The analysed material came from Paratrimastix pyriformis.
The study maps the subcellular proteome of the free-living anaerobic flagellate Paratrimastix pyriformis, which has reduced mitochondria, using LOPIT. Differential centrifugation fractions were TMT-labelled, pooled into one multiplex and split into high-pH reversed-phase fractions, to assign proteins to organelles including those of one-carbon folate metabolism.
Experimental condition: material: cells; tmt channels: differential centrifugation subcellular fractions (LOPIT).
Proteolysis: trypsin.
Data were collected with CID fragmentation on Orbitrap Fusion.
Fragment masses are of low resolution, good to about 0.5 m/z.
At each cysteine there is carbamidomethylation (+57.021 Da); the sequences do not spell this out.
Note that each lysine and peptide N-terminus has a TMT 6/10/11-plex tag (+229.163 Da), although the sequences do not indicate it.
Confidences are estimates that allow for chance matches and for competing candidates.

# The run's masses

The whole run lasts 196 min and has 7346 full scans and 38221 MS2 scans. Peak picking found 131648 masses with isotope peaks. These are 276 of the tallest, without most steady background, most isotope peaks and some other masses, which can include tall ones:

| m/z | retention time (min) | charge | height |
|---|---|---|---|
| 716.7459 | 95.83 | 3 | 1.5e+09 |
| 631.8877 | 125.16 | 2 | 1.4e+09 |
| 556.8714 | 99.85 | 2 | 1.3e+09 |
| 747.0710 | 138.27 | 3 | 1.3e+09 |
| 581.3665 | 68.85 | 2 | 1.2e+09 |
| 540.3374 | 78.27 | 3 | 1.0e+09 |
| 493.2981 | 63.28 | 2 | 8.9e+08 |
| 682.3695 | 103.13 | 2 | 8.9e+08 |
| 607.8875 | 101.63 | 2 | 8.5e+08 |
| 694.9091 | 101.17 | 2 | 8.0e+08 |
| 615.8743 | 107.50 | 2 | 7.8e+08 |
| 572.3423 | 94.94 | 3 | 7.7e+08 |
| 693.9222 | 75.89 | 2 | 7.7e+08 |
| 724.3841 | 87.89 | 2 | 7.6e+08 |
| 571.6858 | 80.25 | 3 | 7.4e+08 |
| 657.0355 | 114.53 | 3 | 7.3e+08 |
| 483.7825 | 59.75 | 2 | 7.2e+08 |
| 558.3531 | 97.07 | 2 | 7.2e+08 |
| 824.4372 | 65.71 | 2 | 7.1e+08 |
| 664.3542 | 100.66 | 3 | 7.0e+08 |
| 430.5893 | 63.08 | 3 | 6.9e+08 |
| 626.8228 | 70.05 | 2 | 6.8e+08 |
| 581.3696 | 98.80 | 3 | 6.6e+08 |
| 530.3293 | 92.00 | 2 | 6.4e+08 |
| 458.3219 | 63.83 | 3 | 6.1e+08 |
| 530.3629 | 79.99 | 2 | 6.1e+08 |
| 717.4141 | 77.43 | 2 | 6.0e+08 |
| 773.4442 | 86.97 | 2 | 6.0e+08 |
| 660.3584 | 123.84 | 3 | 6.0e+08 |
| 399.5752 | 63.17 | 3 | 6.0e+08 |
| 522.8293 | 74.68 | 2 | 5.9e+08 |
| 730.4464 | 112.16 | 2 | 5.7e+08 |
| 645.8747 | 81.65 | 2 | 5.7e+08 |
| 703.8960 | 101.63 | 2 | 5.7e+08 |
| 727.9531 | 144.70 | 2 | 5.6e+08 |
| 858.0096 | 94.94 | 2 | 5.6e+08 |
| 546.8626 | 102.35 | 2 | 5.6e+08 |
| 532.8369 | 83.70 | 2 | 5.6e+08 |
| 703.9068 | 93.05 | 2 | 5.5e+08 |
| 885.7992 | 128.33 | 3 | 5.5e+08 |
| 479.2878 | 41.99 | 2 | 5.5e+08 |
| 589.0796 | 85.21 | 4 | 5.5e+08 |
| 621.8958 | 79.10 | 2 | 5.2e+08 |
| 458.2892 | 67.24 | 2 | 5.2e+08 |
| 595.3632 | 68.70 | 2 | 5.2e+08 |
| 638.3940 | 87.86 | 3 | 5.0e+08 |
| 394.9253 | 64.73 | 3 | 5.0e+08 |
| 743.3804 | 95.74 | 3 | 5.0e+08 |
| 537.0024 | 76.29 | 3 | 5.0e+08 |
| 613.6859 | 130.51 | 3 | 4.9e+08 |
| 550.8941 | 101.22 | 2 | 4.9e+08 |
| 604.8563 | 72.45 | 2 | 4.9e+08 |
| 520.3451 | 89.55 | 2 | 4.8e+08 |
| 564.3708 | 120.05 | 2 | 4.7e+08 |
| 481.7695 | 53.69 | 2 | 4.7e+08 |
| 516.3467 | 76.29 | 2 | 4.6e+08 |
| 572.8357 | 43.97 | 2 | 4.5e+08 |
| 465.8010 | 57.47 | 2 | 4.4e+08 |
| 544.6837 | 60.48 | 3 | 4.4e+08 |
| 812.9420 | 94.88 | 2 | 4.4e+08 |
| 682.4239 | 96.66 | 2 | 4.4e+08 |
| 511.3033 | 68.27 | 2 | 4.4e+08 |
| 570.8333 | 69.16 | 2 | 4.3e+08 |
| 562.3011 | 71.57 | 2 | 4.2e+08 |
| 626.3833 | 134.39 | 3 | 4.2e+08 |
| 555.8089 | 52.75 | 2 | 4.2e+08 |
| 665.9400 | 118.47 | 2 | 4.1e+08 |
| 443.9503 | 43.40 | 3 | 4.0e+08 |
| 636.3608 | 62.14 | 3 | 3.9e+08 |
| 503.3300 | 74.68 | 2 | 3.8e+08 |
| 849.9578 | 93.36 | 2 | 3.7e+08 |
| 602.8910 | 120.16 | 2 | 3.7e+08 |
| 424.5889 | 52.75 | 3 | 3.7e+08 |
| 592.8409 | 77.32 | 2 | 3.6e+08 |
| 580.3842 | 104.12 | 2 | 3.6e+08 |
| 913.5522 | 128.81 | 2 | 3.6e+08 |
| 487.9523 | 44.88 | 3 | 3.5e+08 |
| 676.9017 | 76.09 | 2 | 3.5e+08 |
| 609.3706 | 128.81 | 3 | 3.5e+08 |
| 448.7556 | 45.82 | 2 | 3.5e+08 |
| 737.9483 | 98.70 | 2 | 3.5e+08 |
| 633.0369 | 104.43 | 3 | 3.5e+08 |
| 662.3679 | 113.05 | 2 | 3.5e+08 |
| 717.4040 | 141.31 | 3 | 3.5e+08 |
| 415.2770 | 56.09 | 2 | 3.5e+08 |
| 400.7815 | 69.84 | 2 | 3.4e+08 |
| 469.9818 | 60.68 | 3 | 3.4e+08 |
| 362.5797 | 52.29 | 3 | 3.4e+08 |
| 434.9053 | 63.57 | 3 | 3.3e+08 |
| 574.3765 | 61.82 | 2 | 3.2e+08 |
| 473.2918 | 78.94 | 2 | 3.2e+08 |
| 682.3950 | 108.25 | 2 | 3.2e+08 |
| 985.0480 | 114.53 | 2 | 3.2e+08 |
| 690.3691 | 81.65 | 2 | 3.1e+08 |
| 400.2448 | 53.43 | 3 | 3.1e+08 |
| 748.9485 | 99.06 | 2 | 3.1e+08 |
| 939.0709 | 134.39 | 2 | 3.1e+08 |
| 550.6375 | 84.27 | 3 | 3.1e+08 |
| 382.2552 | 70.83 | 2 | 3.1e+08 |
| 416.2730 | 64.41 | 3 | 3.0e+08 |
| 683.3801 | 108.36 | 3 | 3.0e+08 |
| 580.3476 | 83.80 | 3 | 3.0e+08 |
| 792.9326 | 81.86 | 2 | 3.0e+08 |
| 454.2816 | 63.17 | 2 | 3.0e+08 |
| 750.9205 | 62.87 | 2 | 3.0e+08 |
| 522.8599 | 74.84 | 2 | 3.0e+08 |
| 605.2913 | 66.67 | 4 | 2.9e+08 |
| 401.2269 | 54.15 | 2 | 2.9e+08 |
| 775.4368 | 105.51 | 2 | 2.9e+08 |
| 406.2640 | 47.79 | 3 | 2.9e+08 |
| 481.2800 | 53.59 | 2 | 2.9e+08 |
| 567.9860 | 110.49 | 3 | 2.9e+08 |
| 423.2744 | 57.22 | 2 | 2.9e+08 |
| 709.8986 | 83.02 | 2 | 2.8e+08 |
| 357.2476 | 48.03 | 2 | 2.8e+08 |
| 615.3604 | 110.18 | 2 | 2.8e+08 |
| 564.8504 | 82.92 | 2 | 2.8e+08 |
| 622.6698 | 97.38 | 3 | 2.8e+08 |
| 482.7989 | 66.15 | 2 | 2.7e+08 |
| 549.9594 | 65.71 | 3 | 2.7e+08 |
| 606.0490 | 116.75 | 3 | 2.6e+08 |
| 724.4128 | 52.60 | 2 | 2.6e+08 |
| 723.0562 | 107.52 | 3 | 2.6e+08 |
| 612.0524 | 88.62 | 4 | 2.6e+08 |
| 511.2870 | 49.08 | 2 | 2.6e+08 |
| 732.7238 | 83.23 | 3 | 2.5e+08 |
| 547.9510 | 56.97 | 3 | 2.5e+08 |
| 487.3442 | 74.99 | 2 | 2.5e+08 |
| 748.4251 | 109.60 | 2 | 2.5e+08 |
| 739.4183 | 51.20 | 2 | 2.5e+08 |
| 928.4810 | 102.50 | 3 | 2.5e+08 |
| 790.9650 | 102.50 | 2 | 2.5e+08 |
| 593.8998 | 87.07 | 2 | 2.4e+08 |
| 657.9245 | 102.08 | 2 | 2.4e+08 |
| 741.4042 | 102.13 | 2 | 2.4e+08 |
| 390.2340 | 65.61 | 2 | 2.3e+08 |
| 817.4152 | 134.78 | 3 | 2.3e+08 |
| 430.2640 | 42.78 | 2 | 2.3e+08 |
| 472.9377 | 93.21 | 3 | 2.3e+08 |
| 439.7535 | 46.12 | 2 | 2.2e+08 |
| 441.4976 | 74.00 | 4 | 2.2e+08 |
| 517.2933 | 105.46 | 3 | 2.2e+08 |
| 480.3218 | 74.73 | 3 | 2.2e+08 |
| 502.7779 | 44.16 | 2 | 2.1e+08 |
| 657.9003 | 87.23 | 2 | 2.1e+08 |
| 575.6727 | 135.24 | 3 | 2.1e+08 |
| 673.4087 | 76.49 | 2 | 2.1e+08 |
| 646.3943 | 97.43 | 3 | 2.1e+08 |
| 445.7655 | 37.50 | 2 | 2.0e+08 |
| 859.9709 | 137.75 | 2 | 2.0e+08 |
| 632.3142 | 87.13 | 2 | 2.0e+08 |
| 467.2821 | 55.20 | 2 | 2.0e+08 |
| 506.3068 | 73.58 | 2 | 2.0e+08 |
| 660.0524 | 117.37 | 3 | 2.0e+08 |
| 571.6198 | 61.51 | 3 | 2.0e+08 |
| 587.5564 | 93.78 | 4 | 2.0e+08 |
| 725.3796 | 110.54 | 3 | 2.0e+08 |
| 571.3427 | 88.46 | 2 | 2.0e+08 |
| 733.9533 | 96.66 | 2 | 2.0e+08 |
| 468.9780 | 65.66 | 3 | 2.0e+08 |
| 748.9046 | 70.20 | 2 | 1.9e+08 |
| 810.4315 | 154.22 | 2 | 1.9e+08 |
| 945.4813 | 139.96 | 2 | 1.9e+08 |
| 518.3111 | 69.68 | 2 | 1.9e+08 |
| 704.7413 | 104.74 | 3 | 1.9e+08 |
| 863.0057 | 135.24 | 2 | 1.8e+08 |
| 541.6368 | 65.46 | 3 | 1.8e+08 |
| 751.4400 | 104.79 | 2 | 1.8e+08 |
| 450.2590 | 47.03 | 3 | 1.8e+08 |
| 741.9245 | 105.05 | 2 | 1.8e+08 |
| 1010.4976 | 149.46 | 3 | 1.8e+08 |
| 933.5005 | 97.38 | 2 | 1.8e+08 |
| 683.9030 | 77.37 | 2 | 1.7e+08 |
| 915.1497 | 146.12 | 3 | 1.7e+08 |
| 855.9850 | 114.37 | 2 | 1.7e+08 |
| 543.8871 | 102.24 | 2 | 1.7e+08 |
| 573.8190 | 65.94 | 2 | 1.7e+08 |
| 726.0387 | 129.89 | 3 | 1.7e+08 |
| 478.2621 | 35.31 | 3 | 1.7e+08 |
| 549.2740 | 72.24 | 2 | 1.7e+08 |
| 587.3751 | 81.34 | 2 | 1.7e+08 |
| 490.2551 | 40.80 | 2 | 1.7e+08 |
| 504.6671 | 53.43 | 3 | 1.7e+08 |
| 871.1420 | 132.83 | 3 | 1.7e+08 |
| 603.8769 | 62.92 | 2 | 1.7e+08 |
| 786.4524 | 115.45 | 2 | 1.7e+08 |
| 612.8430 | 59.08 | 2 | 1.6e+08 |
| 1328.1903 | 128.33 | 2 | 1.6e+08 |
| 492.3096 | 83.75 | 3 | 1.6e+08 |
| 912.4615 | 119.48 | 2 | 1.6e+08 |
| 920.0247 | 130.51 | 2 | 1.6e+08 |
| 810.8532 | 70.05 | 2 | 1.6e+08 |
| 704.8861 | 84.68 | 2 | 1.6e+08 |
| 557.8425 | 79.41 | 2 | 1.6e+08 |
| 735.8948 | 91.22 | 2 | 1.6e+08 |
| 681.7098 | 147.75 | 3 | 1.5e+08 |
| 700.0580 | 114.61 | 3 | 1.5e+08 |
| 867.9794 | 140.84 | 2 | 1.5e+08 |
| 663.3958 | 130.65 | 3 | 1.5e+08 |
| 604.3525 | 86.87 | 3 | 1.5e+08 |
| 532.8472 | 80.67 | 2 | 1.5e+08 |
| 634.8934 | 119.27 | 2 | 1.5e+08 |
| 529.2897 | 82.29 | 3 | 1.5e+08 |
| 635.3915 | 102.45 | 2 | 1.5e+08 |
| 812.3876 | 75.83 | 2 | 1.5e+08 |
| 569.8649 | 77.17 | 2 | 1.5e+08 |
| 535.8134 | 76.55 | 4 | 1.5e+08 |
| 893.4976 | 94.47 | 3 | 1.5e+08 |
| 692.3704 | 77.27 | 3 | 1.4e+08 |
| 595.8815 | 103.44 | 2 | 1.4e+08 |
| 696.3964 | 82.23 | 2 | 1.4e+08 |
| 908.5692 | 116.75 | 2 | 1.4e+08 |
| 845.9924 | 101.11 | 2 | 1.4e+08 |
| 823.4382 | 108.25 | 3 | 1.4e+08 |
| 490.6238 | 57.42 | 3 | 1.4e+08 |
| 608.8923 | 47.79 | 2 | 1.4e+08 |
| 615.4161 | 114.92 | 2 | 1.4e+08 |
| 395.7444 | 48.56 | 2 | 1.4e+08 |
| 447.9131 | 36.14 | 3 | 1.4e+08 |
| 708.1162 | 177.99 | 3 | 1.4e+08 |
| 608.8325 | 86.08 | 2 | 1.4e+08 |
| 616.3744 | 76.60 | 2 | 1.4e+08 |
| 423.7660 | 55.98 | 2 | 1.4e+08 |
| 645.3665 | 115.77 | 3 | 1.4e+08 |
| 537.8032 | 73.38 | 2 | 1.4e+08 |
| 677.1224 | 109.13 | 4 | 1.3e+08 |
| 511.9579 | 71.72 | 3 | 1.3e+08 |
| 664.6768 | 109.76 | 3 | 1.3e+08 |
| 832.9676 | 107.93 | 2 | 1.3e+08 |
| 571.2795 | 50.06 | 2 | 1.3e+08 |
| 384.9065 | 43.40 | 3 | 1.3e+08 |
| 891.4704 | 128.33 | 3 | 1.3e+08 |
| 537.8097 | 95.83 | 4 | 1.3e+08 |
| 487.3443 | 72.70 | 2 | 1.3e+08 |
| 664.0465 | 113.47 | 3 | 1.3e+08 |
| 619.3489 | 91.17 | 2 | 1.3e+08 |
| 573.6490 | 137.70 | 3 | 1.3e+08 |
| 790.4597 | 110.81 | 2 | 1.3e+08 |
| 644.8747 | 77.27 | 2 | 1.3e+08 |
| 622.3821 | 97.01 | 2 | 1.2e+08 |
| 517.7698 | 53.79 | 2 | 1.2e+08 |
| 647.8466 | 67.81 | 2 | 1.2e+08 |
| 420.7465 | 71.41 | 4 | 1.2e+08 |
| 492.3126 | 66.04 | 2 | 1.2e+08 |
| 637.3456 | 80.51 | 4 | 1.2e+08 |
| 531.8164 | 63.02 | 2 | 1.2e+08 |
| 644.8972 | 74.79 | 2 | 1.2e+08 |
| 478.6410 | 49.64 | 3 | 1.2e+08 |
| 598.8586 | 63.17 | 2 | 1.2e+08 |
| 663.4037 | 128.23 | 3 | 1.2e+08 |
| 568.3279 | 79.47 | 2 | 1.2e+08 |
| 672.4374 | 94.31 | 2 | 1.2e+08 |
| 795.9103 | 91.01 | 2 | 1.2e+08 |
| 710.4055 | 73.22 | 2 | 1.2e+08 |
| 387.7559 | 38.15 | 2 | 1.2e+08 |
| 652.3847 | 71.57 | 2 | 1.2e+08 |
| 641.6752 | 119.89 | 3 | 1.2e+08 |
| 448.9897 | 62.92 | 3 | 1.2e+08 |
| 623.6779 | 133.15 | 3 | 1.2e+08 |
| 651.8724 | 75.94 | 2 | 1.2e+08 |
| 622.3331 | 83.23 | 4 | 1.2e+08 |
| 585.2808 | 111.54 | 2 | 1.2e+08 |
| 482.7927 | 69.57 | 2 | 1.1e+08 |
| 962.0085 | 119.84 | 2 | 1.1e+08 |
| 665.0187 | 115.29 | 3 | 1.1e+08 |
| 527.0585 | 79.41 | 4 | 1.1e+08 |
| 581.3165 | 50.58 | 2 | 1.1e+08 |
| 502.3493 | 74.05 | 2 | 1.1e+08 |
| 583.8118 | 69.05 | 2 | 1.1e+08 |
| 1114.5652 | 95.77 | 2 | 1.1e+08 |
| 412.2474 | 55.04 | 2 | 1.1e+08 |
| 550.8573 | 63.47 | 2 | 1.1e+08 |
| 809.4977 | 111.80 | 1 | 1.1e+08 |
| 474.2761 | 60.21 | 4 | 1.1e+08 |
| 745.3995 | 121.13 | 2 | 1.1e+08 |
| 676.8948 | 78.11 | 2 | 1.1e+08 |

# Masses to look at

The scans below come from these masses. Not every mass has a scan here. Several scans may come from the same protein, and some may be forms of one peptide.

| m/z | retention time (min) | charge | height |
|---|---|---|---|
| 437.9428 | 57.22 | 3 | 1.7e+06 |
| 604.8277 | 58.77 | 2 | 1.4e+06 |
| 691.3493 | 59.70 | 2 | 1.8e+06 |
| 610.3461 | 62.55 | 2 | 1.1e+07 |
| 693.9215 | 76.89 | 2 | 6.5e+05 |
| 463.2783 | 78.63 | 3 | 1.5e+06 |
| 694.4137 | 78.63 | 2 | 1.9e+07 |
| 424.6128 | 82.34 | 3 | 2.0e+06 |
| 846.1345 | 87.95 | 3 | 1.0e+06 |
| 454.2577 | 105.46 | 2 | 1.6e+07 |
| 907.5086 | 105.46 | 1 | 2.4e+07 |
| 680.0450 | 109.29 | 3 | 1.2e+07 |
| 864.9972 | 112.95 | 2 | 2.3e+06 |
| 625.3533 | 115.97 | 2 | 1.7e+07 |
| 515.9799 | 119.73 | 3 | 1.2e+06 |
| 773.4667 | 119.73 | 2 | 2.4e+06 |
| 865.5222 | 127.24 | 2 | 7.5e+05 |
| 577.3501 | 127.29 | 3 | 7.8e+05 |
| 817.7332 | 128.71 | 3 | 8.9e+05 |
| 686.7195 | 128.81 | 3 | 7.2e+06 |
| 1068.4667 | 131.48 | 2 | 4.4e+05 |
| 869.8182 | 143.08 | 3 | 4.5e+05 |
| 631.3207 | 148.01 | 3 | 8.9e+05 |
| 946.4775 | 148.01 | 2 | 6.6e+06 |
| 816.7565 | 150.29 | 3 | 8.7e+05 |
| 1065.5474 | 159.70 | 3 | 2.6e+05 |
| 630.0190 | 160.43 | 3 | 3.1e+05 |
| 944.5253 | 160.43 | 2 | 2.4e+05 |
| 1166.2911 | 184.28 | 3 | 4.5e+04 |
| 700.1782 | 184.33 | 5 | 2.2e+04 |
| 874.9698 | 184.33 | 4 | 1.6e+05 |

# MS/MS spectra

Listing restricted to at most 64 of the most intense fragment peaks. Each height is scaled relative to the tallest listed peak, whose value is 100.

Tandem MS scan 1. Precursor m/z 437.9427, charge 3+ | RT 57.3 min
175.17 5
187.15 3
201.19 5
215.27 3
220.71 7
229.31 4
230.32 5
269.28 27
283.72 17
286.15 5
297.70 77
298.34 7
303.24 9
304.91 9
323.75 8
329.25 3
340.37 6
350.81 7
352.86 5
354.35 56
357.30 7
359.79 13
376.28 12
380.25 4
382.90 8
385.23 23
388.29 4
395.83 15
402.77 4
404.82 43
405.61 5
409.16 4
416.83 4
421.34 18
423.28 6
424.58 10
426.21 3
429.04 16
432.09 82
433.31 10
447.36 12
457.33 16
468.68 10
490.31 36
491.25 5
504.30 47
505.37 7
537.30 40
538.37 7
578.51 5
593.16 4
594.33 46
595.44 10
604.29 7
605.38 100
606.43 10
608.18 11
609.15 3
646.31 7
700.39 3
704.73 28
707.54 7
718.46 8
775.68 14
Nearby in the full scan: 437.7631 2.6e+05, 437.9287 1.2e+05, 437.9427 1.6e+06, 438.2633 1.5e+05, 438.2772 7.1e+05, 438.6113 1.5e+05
Peak assignments: 376.28 = y1 +K | 447.36 = y2 +A | 504.30 = y3 +G | 605.38 = y4 +T | 303.24 = y4^2 | 718.46 = y5 +I | 359.79 = y5^2 | 457.33 = b2 +NL | 594.33 = b3 +H | 297.70 = b3^2 | 707.54 = b4 +I | 354.35 = b4^2 | 404.82 = b5^2 +T | 468.68 = b7^2 +GA | 395.83 = b5-18^2 | 432.09 = p-18^3 | 505.37 = y3 iso1 | 595.44 = b3 iso1 | 606.43 = y4 iso1
Leading candidate: NLHITGAK, 0.99

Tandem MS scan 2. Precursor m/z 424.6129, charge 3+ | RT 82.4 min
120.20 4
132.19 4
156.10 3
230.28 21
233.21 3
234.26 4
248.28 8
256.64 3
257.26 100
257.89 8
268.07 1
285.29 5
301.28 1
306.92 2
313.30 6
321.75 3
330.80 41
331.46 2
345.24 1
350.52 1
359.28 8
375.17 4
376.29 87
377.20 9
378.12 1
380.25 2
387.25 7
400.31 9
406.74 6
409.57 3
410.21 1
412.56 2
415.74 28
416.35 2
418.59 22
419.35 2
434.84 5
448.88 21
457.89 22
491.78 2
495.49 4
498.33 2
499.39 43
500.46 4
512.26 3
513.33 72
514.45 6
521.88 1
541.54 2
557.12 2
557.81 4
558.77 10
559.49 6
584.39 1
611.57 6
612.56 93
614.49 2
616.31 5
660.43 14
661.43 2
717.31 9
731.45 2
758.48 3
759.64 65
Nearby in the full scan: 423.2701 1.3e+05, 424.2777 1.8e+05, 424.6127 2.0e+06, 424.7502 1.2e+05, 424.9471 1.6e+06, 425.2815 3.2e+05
Peak assignments: 376.29 = y1 +K | 513.33 = y2 +H | 257.26 = y2^2 | 660.43 = y3 +F | 330.80 = y3^2 | 387.25 = y4^2 +L | 400.31 = b2 +AV | 499.39 = b3 +V | 612.56 = b4 +L | 759.64 = b5 +F | 448.88 = b6^2 +H | 359.28 = y1-17 | 418.59 = p-18^3 | 120.20 = immonium F | 377.20 = y1 iso1 | 500.46 = b3 iso1 | 514.45 = y2 iso1 | 661.43 = y3 iso1
Leading candidate: AVVLFHK, 0.99

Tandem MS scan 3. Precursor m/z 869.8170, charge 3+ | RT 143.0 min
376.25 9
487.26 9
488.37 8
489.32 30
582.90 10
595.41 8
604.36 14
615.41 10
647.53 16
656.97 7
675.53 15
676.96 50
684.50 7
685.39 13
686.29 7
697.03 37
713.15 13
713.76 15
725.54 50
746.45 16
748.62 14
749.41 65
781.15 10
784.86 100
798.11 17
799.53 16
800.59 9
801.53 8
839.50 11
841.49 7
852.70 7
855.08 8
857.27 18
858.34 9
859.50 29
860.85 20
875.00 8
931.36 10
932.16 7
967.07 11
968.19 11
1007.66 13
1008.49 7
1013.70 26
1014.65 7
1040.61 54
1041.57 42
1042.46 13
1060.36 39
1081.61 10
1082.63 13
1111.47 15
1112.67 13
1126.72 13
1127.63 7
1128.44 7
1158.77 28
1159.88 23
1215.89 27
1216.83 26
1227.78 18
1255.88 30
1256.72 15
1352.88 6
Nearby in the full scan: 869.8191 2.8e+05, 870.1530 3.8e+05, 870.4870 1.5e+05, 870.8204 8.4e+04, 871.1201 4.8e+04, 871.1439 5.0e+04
Peak assignments: 376.25 = y1 +K | 489.32 = y2 +L | 604.36 = y3 +D | 675.53 = y4 +A | 746.45 = y5 +A | 859.50 = y6 +L | 1158.77 = y9 +PSD | 1215.89 = y10 +G | 1352.88 = y11 +H | 676.96 = y11^2 | 798.11 = y13^2 +LE | 487.26 = b3 +SVA | 615.41 = b4 +Q | 799.53 = b6 +AL | 1013.70 = b8 +VD | 1126.72 = b9 +L | 1255.88 = b10 +E | 697.03 = b11^2 +H | 725.54 = b12^2 +G | 875.00 = b15^2 +PSD | 967.07 = b17^2 +LA | 1060.36 = b19^2 +AD | 841.49 = y6-18 | 800.59 = b6 iso1 | 1014.65 = b8 iso1 | 1127.63 = b9 iso1 | 1159.88 = y9 iso1 | 1216.83 = y10 iso1 | 1256.72 = b10 iso1
Leading candidate: SVAQALVDLEHGPSDLAADLK, 0.99

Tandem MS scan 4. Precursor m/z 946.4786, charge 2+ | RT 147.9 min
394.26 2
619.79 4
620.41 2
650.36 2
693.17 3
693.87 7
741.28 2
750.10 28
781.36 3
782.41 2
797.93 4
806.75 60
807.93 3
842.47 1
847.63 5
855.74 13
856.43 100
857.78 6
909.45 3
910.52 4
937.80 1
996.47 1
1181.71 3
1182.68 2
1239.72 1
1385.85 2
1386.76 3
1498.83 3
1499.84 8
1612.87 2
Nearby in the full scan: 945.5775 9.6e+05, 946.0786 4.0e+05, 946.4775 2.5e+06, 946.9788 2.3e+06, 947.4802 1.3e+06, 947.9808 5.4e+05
Peak assignments: 394.26 = y3 +LVY | 650.36 = b3 +EQY | 781.36 = b4 +M | 909.45 = b5 +Q | 996.47 = b6 +S | 1181.71 = b8 +GQ | 1385.85 = b10 +GF | 1498.83 = b11 +I | 750.10 = b11^2 | 782.41 = b4 iso1 | 1182.68 = b8 iso1
Leading candidate: EQYMQSGQGFILVY, 0.90

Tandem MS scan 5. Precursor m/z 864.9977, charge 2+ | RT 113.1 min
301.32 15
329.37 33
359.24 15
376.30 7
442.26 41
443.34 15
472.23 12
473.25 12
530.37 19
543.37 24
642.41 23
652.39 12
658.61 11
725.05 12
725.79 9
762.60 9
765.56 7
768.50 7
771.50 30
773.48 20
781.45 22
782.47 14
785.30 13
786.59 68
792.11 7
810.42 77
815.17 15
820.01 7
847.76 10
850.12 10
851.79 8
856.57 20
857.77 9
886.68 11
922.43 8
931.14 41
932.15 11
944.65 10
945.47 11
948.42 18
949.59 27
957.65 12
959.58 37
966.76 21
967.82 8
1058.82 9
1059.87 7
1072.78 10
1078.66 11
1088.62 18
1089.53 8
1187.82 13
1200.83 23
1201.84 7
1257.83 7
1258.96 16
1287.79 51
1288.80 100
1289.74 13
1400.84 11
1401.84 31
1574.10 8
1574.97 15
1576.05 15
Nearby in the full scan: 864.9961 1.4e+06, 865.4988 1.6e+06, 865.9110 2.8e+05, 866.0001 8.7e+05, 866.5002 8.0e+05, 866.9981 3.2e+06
Peak assignments: 530.37 = y5 | 785.30 = y8 +PGT | 948.42 = y9 +Y | 1287.79 = y12 +PLE | 1400.84 = y13 +L | 329.37 = b1 +V | 442.26 = b2 +L | 652.39 = b4 +PL | 781.45 = b5 +E | 944.65 = b6 +Y | 768.50 = y8-17 | 301.32 = a1 | 443.34 = b2 iso1
Leading candidate: VLPLEYPGTVGQAR, 0.70

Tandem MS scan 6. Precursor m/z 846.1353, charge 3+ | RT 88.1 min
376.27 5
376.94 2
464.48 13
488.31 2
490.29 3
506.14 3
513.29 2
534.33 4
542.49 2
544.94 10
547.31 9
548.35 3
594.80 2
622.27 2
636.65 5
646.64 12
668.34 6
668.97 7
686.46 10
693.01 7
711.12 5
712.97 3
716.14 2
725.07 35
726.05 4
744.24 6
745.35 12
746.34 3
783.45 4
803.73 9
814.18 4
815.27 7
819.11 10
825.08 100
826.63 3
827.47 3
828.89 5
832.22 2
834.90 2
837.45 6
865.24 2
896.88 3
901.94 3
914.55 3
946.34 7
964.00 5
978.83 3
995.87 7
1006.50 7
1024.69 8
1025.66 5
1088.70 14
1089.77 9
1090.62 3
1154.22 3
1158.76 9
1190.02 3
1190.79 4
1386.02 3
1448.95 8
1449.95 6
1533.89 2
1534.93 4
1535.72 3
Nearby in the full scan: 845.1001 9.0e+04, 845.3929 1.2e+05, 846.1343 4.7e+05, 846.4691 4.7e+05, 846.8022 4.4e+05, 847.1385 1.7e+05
Peak assignments: 376.27 = y1 +K | 490.29 = y2 +N | 547.31 = y3 +G | 646.64 = y4 +V | 745.35 = y5 +V | 1088.70 = y8 +PM[Oxidation]V | 544.94 = y8^2 | 464.48 = b4^2 | 1448.95 = b8 | 725.07 = b8^2 | 946.34 = b12^2 | 995.87 = b13^2 +V | 826.63 = y6-18 | 548.35 = y3 iso1 | 746.34 = y5 iso1 | 1089.77 = y8 iso1 | 1449.95 = b8 iso1
Leading candidate: QKPDTCM[Oxidation]IPM[Oxidation]VVVGNK, 0.99

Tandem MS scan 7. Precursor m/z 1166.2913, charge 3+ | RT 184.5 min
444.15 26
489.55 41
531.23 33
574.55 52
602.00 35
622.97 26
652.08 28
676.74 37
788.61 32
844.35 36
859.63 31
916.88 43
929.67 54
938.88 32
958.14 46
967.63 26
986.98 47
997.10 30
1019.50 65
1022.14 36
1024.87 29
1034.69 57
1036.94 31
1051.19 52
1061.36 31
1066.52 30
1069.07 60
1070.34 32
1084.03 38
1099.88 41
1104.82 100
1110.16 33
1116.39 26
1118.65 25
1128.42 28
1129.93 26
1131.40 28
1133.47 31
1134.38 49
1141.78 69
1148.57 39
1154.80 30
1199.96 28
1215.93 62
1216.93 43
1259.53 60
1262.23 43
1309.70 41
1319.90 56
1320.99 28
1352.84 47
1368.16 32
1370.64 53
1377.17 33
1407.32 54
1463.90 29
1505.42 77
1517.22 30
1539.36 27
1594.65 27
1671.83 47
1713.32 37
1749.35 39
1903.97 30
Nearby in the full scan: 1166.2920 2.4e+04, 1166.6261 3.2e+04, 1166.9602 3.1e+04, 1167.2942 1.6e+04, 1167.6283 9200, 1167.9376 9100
Compared with scan 3, the neutral mass is about 889.42 Da heavier. The peaks in common include that scan's y2, y6, y10 and y11. Moved by the same mass, divided by the ion's charge: scan 3's b11^2 to 1141.78 (b20^2 here), b15^2 to 1319.90 (b24^2 here).
Peak assignments: 489.55 = y2 +LK | 859.63 = y6 | 1215.93 = y10 | 1352.84 = y11 +H | 997.10 = y17^2 | 1061.36 = y18^2 +Q | 1141.78 = b20^2 | 1262.23 = b23^2 +GPS | 1319.90 = b24^2 +D | 1463.90 = y12-18 | 1216.93 = y10 iso1
Leading candidate: GVVADAFETSVAQALVDLEHGPSDLAADLK, 0.90

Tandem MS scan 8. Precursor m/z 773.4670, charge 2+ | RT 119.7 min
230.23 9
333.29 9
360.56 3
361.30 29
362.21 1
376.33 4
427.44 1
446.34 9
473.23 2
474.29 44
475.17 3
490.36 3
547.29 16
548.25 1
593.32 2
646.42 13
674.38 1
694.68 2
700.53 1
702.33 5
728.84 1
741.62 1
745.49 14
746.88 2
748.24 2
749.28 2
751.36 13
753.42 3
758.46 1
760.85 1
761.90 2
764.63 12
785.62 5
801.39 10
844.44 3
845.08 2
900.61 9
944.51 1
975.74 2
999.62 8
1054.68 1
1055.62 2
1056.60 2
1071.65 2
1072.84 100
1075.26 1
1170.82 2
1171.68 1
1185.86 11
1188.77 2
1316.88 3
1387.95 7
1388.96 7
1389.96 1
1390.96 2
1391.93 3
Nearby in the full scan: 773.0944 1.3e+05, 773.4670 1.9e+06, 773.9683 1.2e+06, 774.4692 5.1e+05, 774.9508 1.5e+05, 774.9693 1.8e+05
Against scan 6, the neutral mass is about 990.46 Da lighter. Shared peaks include scan 6's y1, y2, y3, y4 and y5.
Peak assignments: 376.33 = y1 +K | 490.36 = y2 +N | 547.29 = y3 +G | 646.42 = y4 +V | 745.49 = y5 +V | 844.44 = y6 +V | 975.74 = y7 +M | 1072.84 = y8 +P | 1185.86 = y9 +I | 361.30 = b1 +M | 474.29 = b2 +I | 702.33 = b4 +PM | 801.39 = b5 +V | 900.61 = b6 +V | 999.62 = b7 +V | 1056.60 = b8 +G | 1170.82 = b9 +N | 333.29 = a1 | 446.34 = a2 | 764.63 = p-18^2 | 362.21 = b1 iso1 | 475.17 = b2 iso1 | 548.25 = y3 iso1 | 1171.68 = b9 iso1
Leading candidate: MIPMVVVGNK, 0.99

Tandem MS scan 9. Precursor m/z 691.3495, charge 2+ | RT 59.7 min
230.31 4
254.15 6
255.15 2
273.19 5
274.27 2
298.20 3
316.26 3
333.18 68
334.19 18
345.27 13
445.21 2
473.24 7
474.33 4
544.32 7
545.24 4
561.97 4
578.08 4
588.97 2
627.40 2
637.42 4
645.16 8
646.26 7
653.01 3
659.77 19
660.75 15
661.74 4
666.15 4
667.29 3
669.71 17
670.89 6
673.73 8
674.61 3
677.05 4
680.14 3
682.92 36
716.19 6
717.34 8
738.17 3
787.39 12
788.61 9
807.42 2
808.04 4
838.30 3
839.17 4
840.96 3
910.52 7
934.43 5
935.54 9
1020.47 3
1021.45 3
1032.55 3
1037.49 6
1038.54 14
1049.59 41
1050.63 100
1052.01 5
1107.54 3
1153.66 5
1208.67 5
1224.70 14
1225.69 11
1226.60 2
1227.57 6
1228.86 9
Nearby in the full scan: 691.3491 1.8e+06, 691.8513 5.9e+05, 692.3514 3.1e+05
Peak assignments: 333.18 = y3 +GTR | 298.20 = y5^2 +FD | 838.30 = y8 +TAA | 1037.49 = y10 +QA | 345.27 = b1 +D | 473.24 = b2 +Q | 544.32 = b3 +A | 645.16 = b4 +T | 787.39 = b6 +AA | 934.43 = b7 +F | 1049.59 = b8 +D | 1020.47 = y10-17 | 627.40 = b4-18 | 1032.55 = b8-17 | 445.21 = a2 | 1021.45 = y10-17 iso1
Leading candidate: DQATAAFDGTR, 0.99

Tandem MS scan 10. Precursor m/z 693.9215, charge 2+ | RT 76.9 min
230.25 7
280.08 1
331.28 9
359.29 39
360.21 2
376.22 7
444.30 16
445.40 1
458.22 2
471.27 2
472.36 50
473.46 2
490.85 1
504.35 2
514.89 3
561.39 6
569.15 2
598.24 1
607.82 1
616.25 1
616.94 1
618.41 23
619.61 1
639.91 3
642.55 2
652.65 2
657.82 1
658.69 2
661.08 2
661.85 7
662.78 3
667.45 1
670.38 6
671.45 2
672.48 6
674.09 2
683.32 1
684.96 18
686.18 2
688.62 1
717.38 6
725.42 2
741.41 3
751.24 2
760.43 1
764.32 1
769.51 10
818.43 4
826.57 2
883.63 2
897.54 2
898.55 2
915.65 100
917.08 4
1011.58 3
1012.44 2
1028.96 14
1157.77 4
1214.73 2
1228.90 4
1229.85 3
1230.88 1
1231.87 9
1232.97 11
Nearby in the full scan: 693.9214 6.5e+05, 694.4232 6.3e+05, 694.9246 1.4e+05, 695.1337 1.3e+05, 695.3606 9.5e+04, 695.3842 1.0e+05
Peak assignments: 376.22 = y1 +K | 504.35 = y2 +Q | 561.39 = y3 +G | 618.41 = y4 +G | 717.38 = y5 +V | 818.43 = y6 +T | 915.65 = y7 +P | 458.22 = y7^2 | 514.89 = y8^2 +I | 359.29 = b1 +E | 472.36 = b2 +I | 670.38 = b4 +PT | 769.51 = b5 +V | 826.57 = b6 +G | 1011.58 = b8 +GQ | 897.54 = y7-18 | 898.55 = y7-17 | 331.28 = a1 | 444.30 = a2 | 741.41 = a5 | 684.96 = p-18^2 | 360.21 = b1 iso1 | 473.46 = b2 iso1 | 619.61 = y4 iso1 | 671.45 = b4 iso1 | 1012.44 = b8 iso1
Leading candidate: EIPTVGGQK, 0.99

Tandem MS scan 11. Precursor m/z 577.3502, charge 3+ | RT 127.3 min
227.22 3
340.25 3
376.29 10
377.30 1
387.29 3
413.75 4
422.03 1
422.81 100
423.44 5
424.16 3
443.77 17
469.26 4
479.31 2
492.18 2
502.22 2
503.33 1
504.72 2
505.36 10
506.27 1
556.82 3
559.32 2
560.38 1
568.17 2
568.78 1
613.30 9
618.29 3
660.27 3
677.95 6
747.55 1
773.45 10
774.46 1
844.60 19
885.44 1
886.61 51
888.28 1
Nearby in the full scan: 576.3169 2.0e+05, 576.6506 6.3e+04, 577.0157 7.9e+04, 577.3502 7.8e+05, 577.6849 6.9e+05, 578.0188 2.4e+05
Peak assignments: 376.29 = y1 +K | 505.36 = y2 +E | 618.29 = y3 +L | 844.60 = y5 +PE | 422.81 = y5^2 | 479.31 = y6^2 +I | 660.27 = b4 | 773.45 = b5 +L | 387.29 = b5^2 | 886.61 = b6 +I | 443.77 = b6^2 | 556.82 = b8^2 +PE | 613.30 = b9^2 +L | 677.95 = b10^2 +E | 413.75 = y5-18^2 | 377.30 = y1 iso1 | 506.27 = y2 iso1 | 774.46 = b5 iso1
Leading candidate: ISTQ[Deamidated]LIPELEK, 0.95

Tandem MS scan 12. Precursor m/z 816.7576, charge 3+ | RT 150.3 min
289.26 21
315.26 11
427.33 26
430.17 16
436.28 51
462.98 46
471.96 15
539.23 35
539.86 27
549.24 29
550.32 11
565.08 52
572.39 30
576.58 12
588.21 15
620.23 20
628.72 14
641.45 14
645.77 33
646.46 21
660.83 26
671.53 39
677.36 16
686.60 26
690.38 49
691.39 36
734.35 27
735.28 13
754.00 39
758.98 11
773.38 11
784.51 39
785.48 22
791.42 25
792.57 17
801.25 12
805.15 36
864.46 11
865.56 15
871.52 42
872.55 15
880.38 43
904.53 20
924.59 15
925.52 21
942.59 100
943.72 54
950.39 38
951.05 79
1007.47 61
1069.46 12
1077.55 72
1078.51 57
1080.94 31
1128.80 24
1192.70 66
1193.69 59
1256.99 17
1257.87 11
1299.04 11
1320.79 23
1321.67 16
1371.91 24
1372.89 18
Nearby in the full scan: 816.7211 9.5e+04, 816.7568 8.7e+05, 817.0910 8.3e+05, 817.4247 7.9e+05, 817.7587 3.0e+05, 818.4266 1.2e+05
Peak assignments: 289.26 = y2 +NR | 436.28 = y3 +F | 549.24 = y4 +L | 734.35 = y6 +NA | 865.56 = y7 +M | 1077.55 = y9 +PD | 539.23 = y9^2 | 1192.70 = y10 +D | 660.83 = y11^2 +Q | 754.00 = y12^2 +W | 572.39 = b3 +QTI | 671.53 = b4 +V | 784.51 = b5 +L | 871.52 = b6 +S | 942.59 = b7 +A | 471.96 = b7^2 | 1371.91 = b10 +WQD | 686.60 = b10^2 | 950.39 = b15^2 | 1007.47 = b16^2 +L | 1080.94 = b17^2 +F | 924.59 = b7-18 | 925.52 = b7-17 | 677.36 = b10-18^2 | 620.23 = y5 or b9-18^2 | 1128.80 = b18-18^2 or b8 | 550.32 = y4 iso1 | 735.28 = y6 iso1 | 785.48 = b5 iso1 | 872.55 = b6 iso1 | 943.72 = b7 iso1 | 1078.51 = y9 iso1 | 1193.69 = y10 iso1 | 1372.89 = b10 iso1
Leading candidate: QTIVLSAWQDPDMNALFNR, 0.99

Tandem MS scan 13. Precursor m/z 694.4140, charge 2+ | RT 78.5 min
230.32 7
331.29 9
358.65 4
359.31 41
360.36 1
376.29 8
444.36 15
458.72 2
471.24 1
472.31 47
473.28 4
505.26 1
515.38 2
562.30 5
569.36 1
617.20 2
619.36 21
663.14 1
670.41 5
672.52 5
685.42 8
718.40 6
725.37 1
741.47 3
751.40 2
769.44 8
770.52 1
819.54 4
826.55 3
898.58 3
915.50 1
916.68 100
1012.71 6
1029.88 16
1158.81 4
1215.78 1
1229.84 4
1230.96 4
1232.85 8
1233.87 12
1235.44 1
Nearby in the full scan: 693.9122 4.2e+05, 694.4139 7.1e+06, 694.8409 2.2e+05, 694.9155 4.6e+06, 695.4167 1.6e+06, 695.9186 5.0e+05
Compared with scan 10, this peptide measures about 0.98 Da heavier. Recurring here: scan 10's b1, b2, b4, b5, b6, y1 and y8^2.
Peak assignments: 376.29 = y1 +K | 505.26 = y2 +Q[Deamidated] | 562.30 = y3 +G | 619.36 = y4 +G | 718.40 = y5 +V | 819.54 = y6 +T | 916.68 = y7 +P | 458.72 = y7^2 | 515.38 = y8^2 +I | 359.31 = b1 +E | 472.31 = b2 +I | 569.36 = b3 +P | 670.41 = b4 +T | 769.44 = b5 +V | 826.55 = b6 +G | 898.58 = y7-18 | 331.29 = a1 | 444.36 = a2 | 741.47 = a5 | 685.42 = p-18^2 | 360.36 = b1 iso1 | 473.28 = b2 iso1 | 770.52 = b5 iso1
Leading candidate: EIPTVGGQ[Deamidated]K, 0.99

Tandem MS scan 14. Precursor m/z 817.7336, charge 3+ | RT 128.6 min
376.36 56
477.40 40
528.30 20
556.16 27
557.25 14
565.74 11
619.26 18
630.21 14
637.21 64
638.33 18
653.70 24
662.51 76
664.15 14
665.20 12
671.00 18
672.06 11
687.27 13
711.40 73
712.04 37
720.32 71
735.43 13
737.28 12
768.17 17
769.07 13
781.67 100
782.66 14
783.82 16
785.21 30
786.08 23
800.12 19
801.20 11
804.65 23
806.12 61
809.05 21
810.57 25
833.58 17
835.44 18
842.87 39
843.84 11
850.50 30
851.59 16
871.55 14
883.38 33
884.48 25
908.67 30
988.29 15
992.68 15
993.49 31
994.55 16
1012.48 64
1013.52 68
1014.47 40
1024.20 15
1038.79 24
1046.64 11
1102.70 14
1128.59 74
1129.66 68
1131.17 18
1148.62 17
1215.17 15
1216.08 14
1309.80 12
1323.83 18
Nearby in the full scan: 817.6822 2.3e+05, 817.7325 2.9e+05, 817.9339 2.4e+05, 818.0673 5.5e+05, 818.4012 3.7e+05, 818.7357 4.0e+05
Peak assignments: 376.36 = y1 +K | 477.40 = y2 +T | 637.21 = y3 +C | 883.38 = y5 +DM | 1012.48 = y6 +E | 1323.83 = y9 +PTI | 662.51 = y9^2 | 737.28 = b5 | 850.50 = b6 +I | 1013.52 = b7 +Y | 1128.59 = b8 +D | 664.15 = b10^2 +PT | 785.21 = b12^2 +IE | 842.87 = b13^2 +D | 988.29 = b15^2 +MC | 833.58 = b13-18^2 | 720.32 = b11^2 or y10^2 | 638.33 = y3 iso1 | 851.59 = b6 iso1 | 1014.47 = b7 iso1
Leading candidate: GSFTDIYDPTIEDMCTK, 0.99

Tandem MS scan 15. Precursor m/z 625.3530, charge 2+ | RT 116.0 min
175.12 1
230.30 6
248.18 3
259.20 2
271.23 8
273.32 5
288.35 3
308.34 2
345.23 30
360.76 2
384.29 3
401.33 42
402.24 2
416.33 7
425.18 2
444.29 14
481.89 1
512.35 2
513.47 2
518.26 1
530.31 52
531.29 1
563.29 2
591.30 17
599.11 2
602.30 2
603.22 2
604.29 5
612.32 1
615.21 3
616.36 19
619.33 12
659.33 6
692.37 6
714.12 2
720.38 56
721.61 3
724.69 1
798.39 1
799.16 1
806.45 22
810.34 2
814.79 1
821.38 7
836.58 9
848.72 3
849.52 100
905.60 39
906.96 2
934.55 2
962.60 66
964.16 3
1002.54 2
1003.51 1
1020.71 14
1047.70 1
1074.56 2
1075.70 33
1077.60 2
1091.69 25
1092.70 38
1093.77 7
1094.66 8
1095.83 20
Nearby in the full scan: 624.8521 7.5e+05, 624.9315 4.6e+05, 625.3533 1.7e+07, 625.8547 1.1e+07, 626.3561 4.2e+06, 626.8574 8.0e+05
Peak assignments: 288.35 = y2 +IR | 401.33 = y3 +I | 530.31 = y4 +E | 659.33 = y5 +E | 806.45 = y6 +F | 905.60 = y7 +V | 345.23 = b1 +D | 444.29 = b2 +V | 591.30 = b3 +F | 720.38 = b4 +E | 849.52 = b5 +E | 962.60 = b6 +I | 1075.70 = b7 +I | 271.23 = y2-17 | 384.29 = y3-17 | 416.33 = a2 | 563.29 = a3 | 692.37 = a4 | 821.38 = a5 | 934.55 = a6 | 616.36 = p-18^2 | 402.24 = y3 iso1 | 531.29 = y4 iso1
Leading candidate: DVFEEIIR, 0.99

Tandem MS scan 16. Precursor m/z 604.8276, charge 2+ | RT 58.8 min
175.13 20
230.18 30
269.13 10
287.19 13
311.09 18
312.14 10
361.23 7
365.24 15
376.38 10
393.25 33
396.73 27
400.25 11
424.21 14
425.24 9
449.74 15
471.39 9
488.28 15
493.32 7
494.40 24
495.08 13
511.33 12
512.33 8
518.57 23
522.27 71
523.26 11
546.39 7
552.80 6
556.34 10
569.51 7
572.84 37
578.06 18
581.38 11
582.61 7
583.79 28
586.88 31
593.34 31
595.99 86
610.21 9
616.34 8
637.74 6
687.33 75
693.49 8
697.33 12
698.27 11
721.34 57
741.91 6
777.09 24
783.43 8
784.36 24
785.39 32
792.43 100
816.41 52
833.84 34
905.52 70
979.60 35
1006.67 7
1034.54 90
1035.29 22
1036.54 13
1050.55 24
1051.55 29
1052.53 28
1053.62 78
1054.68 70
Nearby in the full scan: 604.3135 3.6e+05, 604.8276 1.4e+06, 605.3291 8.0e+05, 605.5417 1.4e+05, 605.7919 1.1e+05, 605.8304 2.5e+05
Peak assignments: 175.13 = y1 +R | 488.28 = y4 +ALE | 616.34 = y5 +Q | 687.33 = y6 +A | 816.41 = y7 +E | 393.25 = b1 +Y | 522.27 = b2 +E | 593.34 = b3 +A | 721.34 = b4 +Q | 792.43 = b5 +A | 905.52 = b6 +L | 1034.54 = b7 +E | 287.19 = y2-17 | 400.25 = y3-17 | 365.24 = a1 | 494.40 = a2 | 1006.67 = a7 | 595.99 = p-18^2 | 523.26 = b2 iso1
Leading candidate: YEAQALER, 0.99

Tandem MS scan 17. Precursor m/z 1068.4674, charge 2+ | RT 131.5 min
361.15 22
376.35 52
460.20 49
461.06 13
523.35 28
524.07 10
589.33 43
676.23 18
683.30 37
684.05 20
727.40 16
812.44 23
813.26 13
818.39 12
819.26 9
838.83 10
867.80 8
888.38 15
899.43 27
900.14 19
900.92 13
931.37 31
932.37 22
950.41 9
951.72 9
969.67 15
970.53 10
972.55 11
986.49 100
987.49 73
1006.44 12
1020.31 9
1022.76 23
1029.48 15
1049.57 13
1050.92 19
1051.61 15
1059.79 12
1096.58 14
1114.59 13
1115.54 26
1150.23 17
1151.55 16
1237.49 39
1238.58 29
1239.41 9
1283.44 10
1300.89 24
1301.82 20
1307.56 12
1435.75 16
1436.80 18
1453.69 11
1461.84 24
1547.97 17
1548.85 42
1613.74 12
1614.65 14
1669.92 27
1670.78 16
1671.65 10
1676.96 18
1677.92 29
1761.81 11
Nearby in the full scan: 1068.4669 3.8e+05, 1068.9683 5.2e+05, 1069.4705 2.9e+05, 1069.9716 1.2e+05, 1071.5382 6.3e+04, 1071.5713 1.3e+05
Peak assignments: none
Leading candidate: unknown

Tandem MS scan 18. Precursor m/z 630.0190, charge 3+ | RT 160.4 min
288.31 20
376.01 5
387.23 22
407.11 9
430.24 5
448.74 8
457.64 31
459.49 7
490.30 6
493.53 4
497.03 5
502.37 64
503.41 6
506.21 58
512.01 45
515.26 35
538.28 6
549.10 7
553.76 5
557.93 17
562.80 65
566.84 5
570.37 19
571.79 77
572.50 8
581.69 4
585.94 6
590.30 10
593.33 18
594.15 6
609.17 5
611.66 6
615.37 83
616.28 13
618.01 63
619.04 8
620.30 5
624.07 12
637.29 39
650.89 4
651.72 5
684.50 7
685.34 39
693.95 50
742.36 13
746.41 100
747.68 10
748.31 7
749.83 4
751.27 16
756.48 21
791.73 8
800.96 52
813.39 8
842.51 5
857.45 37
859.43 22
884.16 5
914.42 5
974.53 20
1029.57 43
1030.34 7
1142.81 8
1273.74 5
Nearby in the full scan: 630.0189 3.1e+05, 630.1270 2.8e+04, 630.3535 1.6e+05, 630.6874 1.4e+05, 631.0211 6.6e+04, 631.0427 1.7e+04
Peak assignments: 288.31 = y2 +LR | 387.23 = y3 +V | 502.37 = y4 +D | 615.37 = y5 +L | 746.41 = y6 +M | 859.43 = y7 +L | 430.24 = y7^2 | 974.53 = y8 +D | 538.28 = y9^2 +T | 566.84 = y10^2 +G | 570.37 = b3 +QVL | 685.34 = b4 +D | 756.48 = b5 +A | 813.39 = b6 +G | 914.42 = b7 +T | 457.64 = b7^2 | 1029.57 = b8 +D | 515.26 = b8^2 | 571.79 = b9^2 +L | 1273.74 = b10 +M | 637.29 = b10^2 | 693.95 = b11^2 +L | 751.27 = b12^2 +D | 800.96 = b13^2 +V | 857.45 = b14^2 +L | 842.51 = y7-17 | 557.93 = y10-18^2 | 593.33 = y11-18^2 | 650.89 = y12-18^2 | 448.74 = b7-18^2 | 506.21 = b8-18^2 | 562.80 = b9-18^2 | 742.36 = b12-18^2 | 624.07 = p-18^3 | 503.41 = y4 iso1 | 616.28 = y5 iso1
Leading candidate: QVLDAGTDLMLDVLR, 0.99

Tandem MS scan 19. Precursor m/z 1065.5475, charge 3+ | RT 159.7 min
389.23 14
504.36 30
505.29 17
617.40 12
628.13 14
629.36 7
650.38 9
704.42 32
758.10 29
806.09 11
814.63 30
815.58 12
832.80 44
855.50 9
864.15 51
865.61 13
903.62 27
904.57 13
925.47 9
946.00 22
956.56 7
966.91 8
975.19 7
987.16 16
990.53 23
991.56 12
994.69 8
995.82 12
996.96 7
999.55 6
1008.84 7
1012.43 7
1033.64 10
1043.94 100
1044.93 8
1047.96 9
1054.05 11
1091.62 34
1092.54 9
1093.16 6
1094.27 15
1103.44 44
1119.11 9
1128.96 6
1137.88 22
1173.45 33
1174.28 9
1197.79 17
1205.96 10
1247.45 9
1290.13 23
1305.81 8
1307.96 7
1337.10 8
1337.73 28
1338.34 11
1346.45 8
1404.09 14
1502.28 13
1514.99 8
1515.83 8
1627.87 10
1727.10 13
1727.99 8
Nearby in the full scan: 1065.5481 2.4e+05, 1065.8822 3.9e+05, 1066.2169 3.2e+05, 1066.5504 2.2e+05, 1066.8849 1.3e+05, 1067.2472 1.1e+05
Peak assignments: 389.23 = y3 +TLR | 504.36 = y4 +D | 617.40 = y5 +L | 704.42 = y6 +S | 832.80 = y7 +Q | 903.62 = y8 +A | 990.53 = y9 +S | 1091.62 = y10 +T | 1305.81 = y12 +TI | 999.55 = y18^2 | 650.38 = b3 +EQY | 925.47 = b5 +M[Oxidation]Q | 1012.43 = b6 +S | 1197.79 = b8 +GQ | 1514.99 = b11 +GFI | 758.10 = b11^2 | 1627.87 = b12 +L | 1727.10 = b13 +V | 864.15 = b13^2 | 1103.44 = b17^2 | 1290.13 = b21^2 | 1346.45 = b22^2 +L | 1404.09 = b23^2 +D | 987.16 = b15-18^2 | 1043.94 = b16-18^2 | 1094.27 = b17-18^2 | 1137.88 = b18-18^2 | 1173.45 = b19-18^2 | 1337.10 = b22-18^2 | 814.63 = b12^2 or y7-18 | 904.57 = y8 iso1 | 991.56 = y9 iso1 | 1092.54 = y10 iso1 | 1515.83 = b11 iso1 | 1727.99 = b13 iso1
Leading candidate: EQYM[Oxidation]QSGQGFILVYTITSAQSLDTLR, 0.99

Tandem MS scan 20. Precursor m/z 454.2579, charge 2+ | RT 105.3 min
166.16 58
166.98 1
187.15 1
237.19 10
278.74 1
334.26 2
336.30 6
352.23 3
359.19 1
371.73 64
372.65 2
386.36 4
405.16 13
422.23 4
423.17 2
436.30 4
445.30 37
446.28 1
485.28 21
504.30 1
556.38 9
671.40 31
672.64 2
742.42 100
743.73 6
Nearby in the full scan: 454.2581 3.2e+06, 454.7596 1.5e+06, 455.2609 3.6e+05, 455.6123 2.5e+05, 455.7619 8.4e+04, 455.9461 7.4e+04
Peak assignments: 166.16 = y1 +F | 237.19 = y2 +A | 352.23 = y3 +D | 386.36 = b2 +GV | 485.28 = b3 +V | 556.38 = b4 +A | 671.40 = b5 +D | 742.42 = b6 +A | 334.26 = y3-18 | 405.16 = y4-18 | 445.30 = p-18^2
Leading candidate: GVVADAF, 0.99

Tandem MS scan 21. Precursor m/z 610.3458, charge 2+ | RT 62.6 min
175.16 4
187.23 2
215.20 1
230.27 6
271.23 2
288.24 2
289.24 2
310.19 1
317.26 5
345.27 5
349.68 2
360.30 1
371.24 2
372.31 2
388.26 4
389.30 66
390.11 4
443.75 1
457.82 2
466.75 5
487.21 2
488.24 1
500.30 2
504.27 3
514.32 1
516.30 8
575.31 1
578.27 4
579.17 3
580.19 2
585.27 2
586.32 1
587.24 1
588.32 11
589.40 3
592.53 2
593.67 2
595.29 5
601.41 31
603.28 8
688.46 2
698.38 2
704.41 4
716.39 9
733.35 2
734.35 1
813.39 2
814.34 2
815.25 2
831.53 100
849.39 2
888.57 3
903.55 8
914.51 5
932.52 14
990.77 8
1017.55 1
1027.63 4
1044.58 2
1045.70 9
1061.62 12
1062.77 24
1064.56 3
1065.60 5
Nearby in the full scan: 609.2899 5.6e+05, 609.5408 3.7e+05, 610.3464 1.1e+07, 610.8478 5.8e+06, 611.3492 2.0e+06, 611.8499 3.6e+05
Against scan 19, this peptide measures about 1974.94 Da lighter. Shared peaks include scan 19's y3, y4, y6 and y8.
Peak assignments: 175.16 = y1 +R | 288.24 = y2 +L | 389.30 = y3 +T | 504.27 = y4 +D | 704.41 = y6 +SL | 903.55 = y8 +AQ | 317.26 = b1 +S | 388.26 = b2 +A | 516.30 = b3 +Q | 603.28 = b4 +S | 716.39 = b5 +L | 831.53 = b6 +D | 932.52 = b7 +T | 1045.70 = b8 +L | 271.23 = y2-17 | 372.31 = y3-17 | 487.21 = y4-17 | 585.27 = b4-18 | 698.38 = b5-18 | 914.51 = b7-18 | 1027.63 = b8-18 | 601.41 = p-18^2 | 390.11 = y3 iso1
Leading candidate: SAQSLDTLR, 0.99

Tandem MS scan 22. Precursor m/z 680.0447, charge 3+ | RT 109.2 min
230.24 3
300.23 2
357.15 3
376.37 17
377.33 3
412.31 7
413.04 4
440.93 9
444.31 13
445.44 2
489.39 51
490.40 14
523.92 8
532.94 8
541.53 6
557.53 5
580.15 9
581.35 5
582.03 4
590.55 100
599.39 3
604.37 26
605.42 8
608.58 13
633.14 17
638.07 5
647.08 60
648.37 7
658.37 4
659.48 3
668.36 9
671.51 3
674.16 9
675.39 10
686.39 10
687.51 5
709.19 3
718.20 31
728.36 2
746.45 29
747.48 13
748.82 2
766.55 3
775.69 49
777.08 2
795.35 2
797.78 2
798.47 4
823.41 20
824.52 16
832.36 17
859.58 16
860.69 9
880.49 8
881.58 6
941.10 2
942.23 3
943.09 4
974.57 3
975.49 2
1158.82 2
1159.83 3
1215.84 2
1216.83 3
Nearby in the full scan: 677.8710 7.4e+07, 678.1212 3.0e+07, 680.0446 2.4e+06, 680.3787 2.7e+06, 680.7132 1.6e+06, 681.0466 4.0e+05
Relative to scan 3, this peptide measures about 569.32 Da lighter. The peaks in common include that scan's y1, y2, y3, y4, y5 and y6. Shifted by that mass, divided by the ion's charge: scan 3's b8 to 444.31 (b2 here), b10 to 686.39 (b4 here), b11^2 to 412.31 (b5^2 here), b12^2 to 440.93 (b6^2 here), b15^2 to 590.55 (b9^2 here).
Peak assignments: 376.37 = y1 +K | 489.39 = y2 +L | 604.37 = y3 +D | 675.39 = y4 +A | 746.45 = y5 +A | 859.58 = y6 +L | 974.57 = y7 +D | 580.15 = y9^2 +PS | 608.58 = y10^2 +G | 444.31 = b2 +VD | 686.39 = b4 +LE | 823.41 = b5 +H | 412.31 = b5^2 | 880.49 = b6 +G | 440.93 = b6^2 | 532.94 = b8^2 +PS | 590.55 = b9^2 +D | 647.08 = b10^2 +L | 718.20 = b12^2 +AA | 775.69 = b13^2 +D | 832.36 = b14^2 +L | 599.39 = y10-18^2 | 523.92 = b8-18^2 | 766.55 = b13-18^2 | 674.16 = p-18^3 | 377.33 = y1 iso1 | 445.44 = b2 iso1 | 490.40 = y2 iso1 | 605.42 = y3 iso1 | 687.51 = b4 iso1 | 747.48 = y5 iso1 | 860.69 = y6 iso1 | 881.58 = b6 iso1
Leading candidate: VDLEHGPSDLAADLK, 0.99

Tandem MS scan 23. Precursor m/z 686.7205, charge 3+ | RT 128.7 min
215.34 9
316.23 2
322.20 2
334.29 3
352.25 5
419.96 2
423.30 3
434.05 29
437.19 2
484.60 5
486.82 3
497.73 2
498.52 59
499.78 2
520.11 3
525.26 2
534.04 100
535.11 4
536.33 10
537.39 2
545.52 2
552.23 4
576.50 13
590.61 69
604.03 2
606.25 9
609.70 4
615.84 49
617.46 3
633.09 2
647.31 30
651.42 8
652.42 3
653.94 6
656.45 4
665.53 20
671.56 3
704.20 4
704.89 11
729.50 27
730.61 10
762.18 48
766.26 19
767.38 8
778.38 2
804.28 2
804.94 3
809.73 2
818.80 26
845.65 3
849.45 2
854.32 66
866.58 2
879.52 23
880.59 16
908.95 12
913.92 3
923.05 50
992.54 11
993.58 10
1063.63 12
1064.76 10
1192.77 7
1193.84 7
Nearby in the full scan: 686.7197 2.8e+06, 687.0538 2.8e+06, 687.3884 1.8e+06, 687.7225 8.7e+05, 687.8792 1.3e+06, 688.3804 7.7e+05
Peak assignments: 215.34 = y2 +PV | 352.25 = y3 +H | 423.30 = y4 +A | 536.33 = y5 +I | 651.42 = y6 +D | 766.26 = y7 +D | 879.52 = y8 +L | 992.54 = y9 +I | 1063.63 = y10 +A | 1192.77 = y11 +E | 665.53 = y12^2 +H | 545.52 = b3 +TLT | 729.50 = b5 +AI | 866.58 = b6 +H | 434.05 = b6^2 | 498.52 = b7^2 +E | 534.04 = b8^2 +A | 590.61 = b9^2 +I | 647.31 = b10^2 +L | 704.89 = b11^2 +D | 762.18 = b12^2 +D | 818.80 = b13^2 +I | 854.32 = b14^2 +A | 615.84 = b15^3 +H | 334.29 = y3-18 | 656.45 = y12-18^2 | 537.39 = y5 iso1 | 652.42 = y6 iso1 | 730.61 = b5 iso1 | 767.38 = y7 iso1 | 880.59 = y8 iso1
Leading candidate: TLTAIHEAILDDIAHPV, 0.99

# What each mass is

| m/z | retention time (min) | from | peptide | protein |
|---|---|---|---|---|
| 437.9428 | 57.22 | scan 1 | NLHITGAK | 40S ribosomal protein S7 (A0ABQ8UJ93) |
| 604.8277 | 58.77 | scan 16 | YEAQALER | U3 small nucleolar RNA-associated protein 25 (A0ABQ8UPP0) |
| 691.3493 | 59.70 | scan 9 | DQATAAFDGTR | Tyrosine-protein kinase ephrin type A/B receptor-like domain-containing protein (A0ABQ8UWG1) |
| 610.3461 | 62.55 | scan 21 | SAQSLDTLR | Ras-related protein Rap-1 (A0ABQ8UHZ1) |
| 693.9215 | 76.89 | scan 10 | EIPTVGGQK | 40S ribosomal protein S7 (A0ABQ8UJ93) |
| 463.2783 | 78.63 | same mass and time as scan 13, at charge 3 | EIPTVGGQ[Deamidated]K | 40S ribosomal protein S7 (A0ABQ8UJ93) |
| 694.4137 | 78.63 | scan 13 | EIPTVGGQ[Deamidated]K | 40S ribosomal protein S7 (A0ABQ8UJ93) |
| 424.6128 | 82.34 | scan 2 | AVVLFHK | U3 small nucleolar RNA-associated protein 25 (A0ABQ8UPP0) |
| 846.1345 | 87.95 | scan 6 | QKPDTCM[Oxidation]IPM[Oxidation]VVVGNK | Ras-related protein Rap-1 (A0ABQ8UHZ1) |
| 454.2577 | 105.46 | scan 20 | GVVADAF | 40S ribosomal protein S7 (A0ABQ8UJ93) |
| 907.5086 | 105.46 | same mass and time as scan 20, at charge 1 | GVVADAF | 40S ribosomal protein S7 (A0ABQ8UJ93) |
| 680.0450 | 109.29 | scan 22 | VDLEHGPSDLAADLK | 40S ribosomal protein S7 (A0ABQ8UJ93) |
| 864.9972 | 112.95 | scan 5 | VLPLEYPGTVGQAR (uncertain) | U3 small nucleolar RNA-associated protein 25 (A0ABQ8UPP0), if the peptide is right |
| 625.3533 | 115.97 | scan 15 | DVFEEIIR | Ras-related protein Rap-1 (A0ABQ8UHZ1) |
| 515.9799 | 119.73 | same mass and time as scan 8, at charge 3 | MIPMVVVGNK | Ras-related protein Rap-1 (A0ABQ8UHZ1) |
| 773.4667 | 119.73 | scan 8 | MIPMVVVGNK | Ras-related protein Rap-1 (A0ABQ8UHZ1) |
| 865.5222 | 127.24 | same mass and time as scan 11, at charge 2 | ISTQ[Deamidated]LIPELEK | 40S ribosomal protein S7 (A0ABQ8UJ93) |
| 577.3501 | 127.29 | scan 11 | ISTQ[Deamidated]LIPELEK | 40S ribosomal protein S7 (A0ABQ8UJ93) |
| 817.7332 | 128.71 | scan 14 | GSFTDIYDPTIEDMCTK | Ras-related protein Rap-1 (A0ABQ8UHZ1) |
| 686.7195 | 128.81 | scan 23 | TLTAIHEAILDDIAHPV | 40S ribosomal protein S7 (A0ABQ8UJ93) |
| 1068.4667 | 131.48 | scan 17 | unlabelled | - |
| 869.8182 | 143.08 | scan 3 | SVAQALVDLEHGPSDLAADLK | 40S ribosomal protein S7 (A0ABQ8UJ93) |
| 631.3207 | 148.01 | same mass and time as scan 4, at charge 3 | EQYMQSGQGFILVY | Ras-related protein Rap-1 (A0ABQ8UHZ1) |
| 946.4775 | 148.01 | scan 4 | EQYMQSGQGFILVY | Ras-related protein Rap-1 (A0ABQ8UHZ1) |
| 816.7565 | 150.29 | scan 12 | QTIVLSAWQDPDMNALFNR | U3 small nucleolar RNA-associated protein 25 (A0ABQ8UPP0) |
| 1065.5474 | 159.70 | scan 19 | EQYM[Oxidation]QSGQGFILVYTITSAQSLDTLR | Ras-related protein Rap-1 (A0ABQ8UHZ1) |
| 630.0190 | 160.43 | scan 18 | QVLDAGTDLMLDVLR | Tyrosine-protein kinase ephrin type A/B receptor-like domain-containing protein (A0ABQ8UWG1) |
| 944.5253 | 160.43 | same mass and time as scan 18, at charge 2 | QVLDAGTDLMLDVLR | Tyrosine-protein kinase ephrin type A/B receptor-like domain-containing protein (A0ABQ8UWG1) |
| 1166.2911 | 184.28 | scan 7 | GVVADAFETSVAQALVDLEHGPSDLAADLK | 40S ribosomal protein S7 (A0ABQ8UJ93) |
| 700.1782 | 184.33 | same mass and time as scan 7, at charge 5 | GVVADAFETSVAQALVDLEHGPSDLAADLK | 40S ribosomal protein S7 (A0ABQ8UJ93) |
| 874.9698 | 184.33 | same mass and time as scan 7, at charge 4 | GVVADAFETSVAQALVDLEHGPSDLAADLK | 40S ribosomal protein S7 (A0ABQ8UJ93) |

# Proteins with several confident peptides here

- Scans 1, 3, 7, 10, 11, 13, 20, 22 and 23: 8 peptides of 40S ribosomal protein S7 (PAPYR_4824, A0ABQ8UJ93). These scans cover residues 13-59, 76-86 and 119-135 of its 189 residues.
- Scans 2, 12 and 16: 3 peptides of U3 small nucleolar RNA-associated protein 25 (PAPYR_2602, A0ABQ8UPP0). These scans cover residues 580-598 and 954-968 of its 1003 residues. Scan 5 may belong here too.
- Scans 4, 6, 8, 14, 15, 19 and 21: 7 peptides of Ras-related protein Rap-1 (PAPYR_7758, A0ABQ8UHZ1). These scans cover residues 25-41, 68-93, 104-119 and 157-164 of its 184 residues.
- Scans 9 and 18: 2 peptides of Tyrosine-protein kinase ephrin type A/B receptor-like domain-containing protein (PAPYR_2547, A0ABQ8UWG1). These scans cover residues 243-257 and 833-843 of its 991 residues.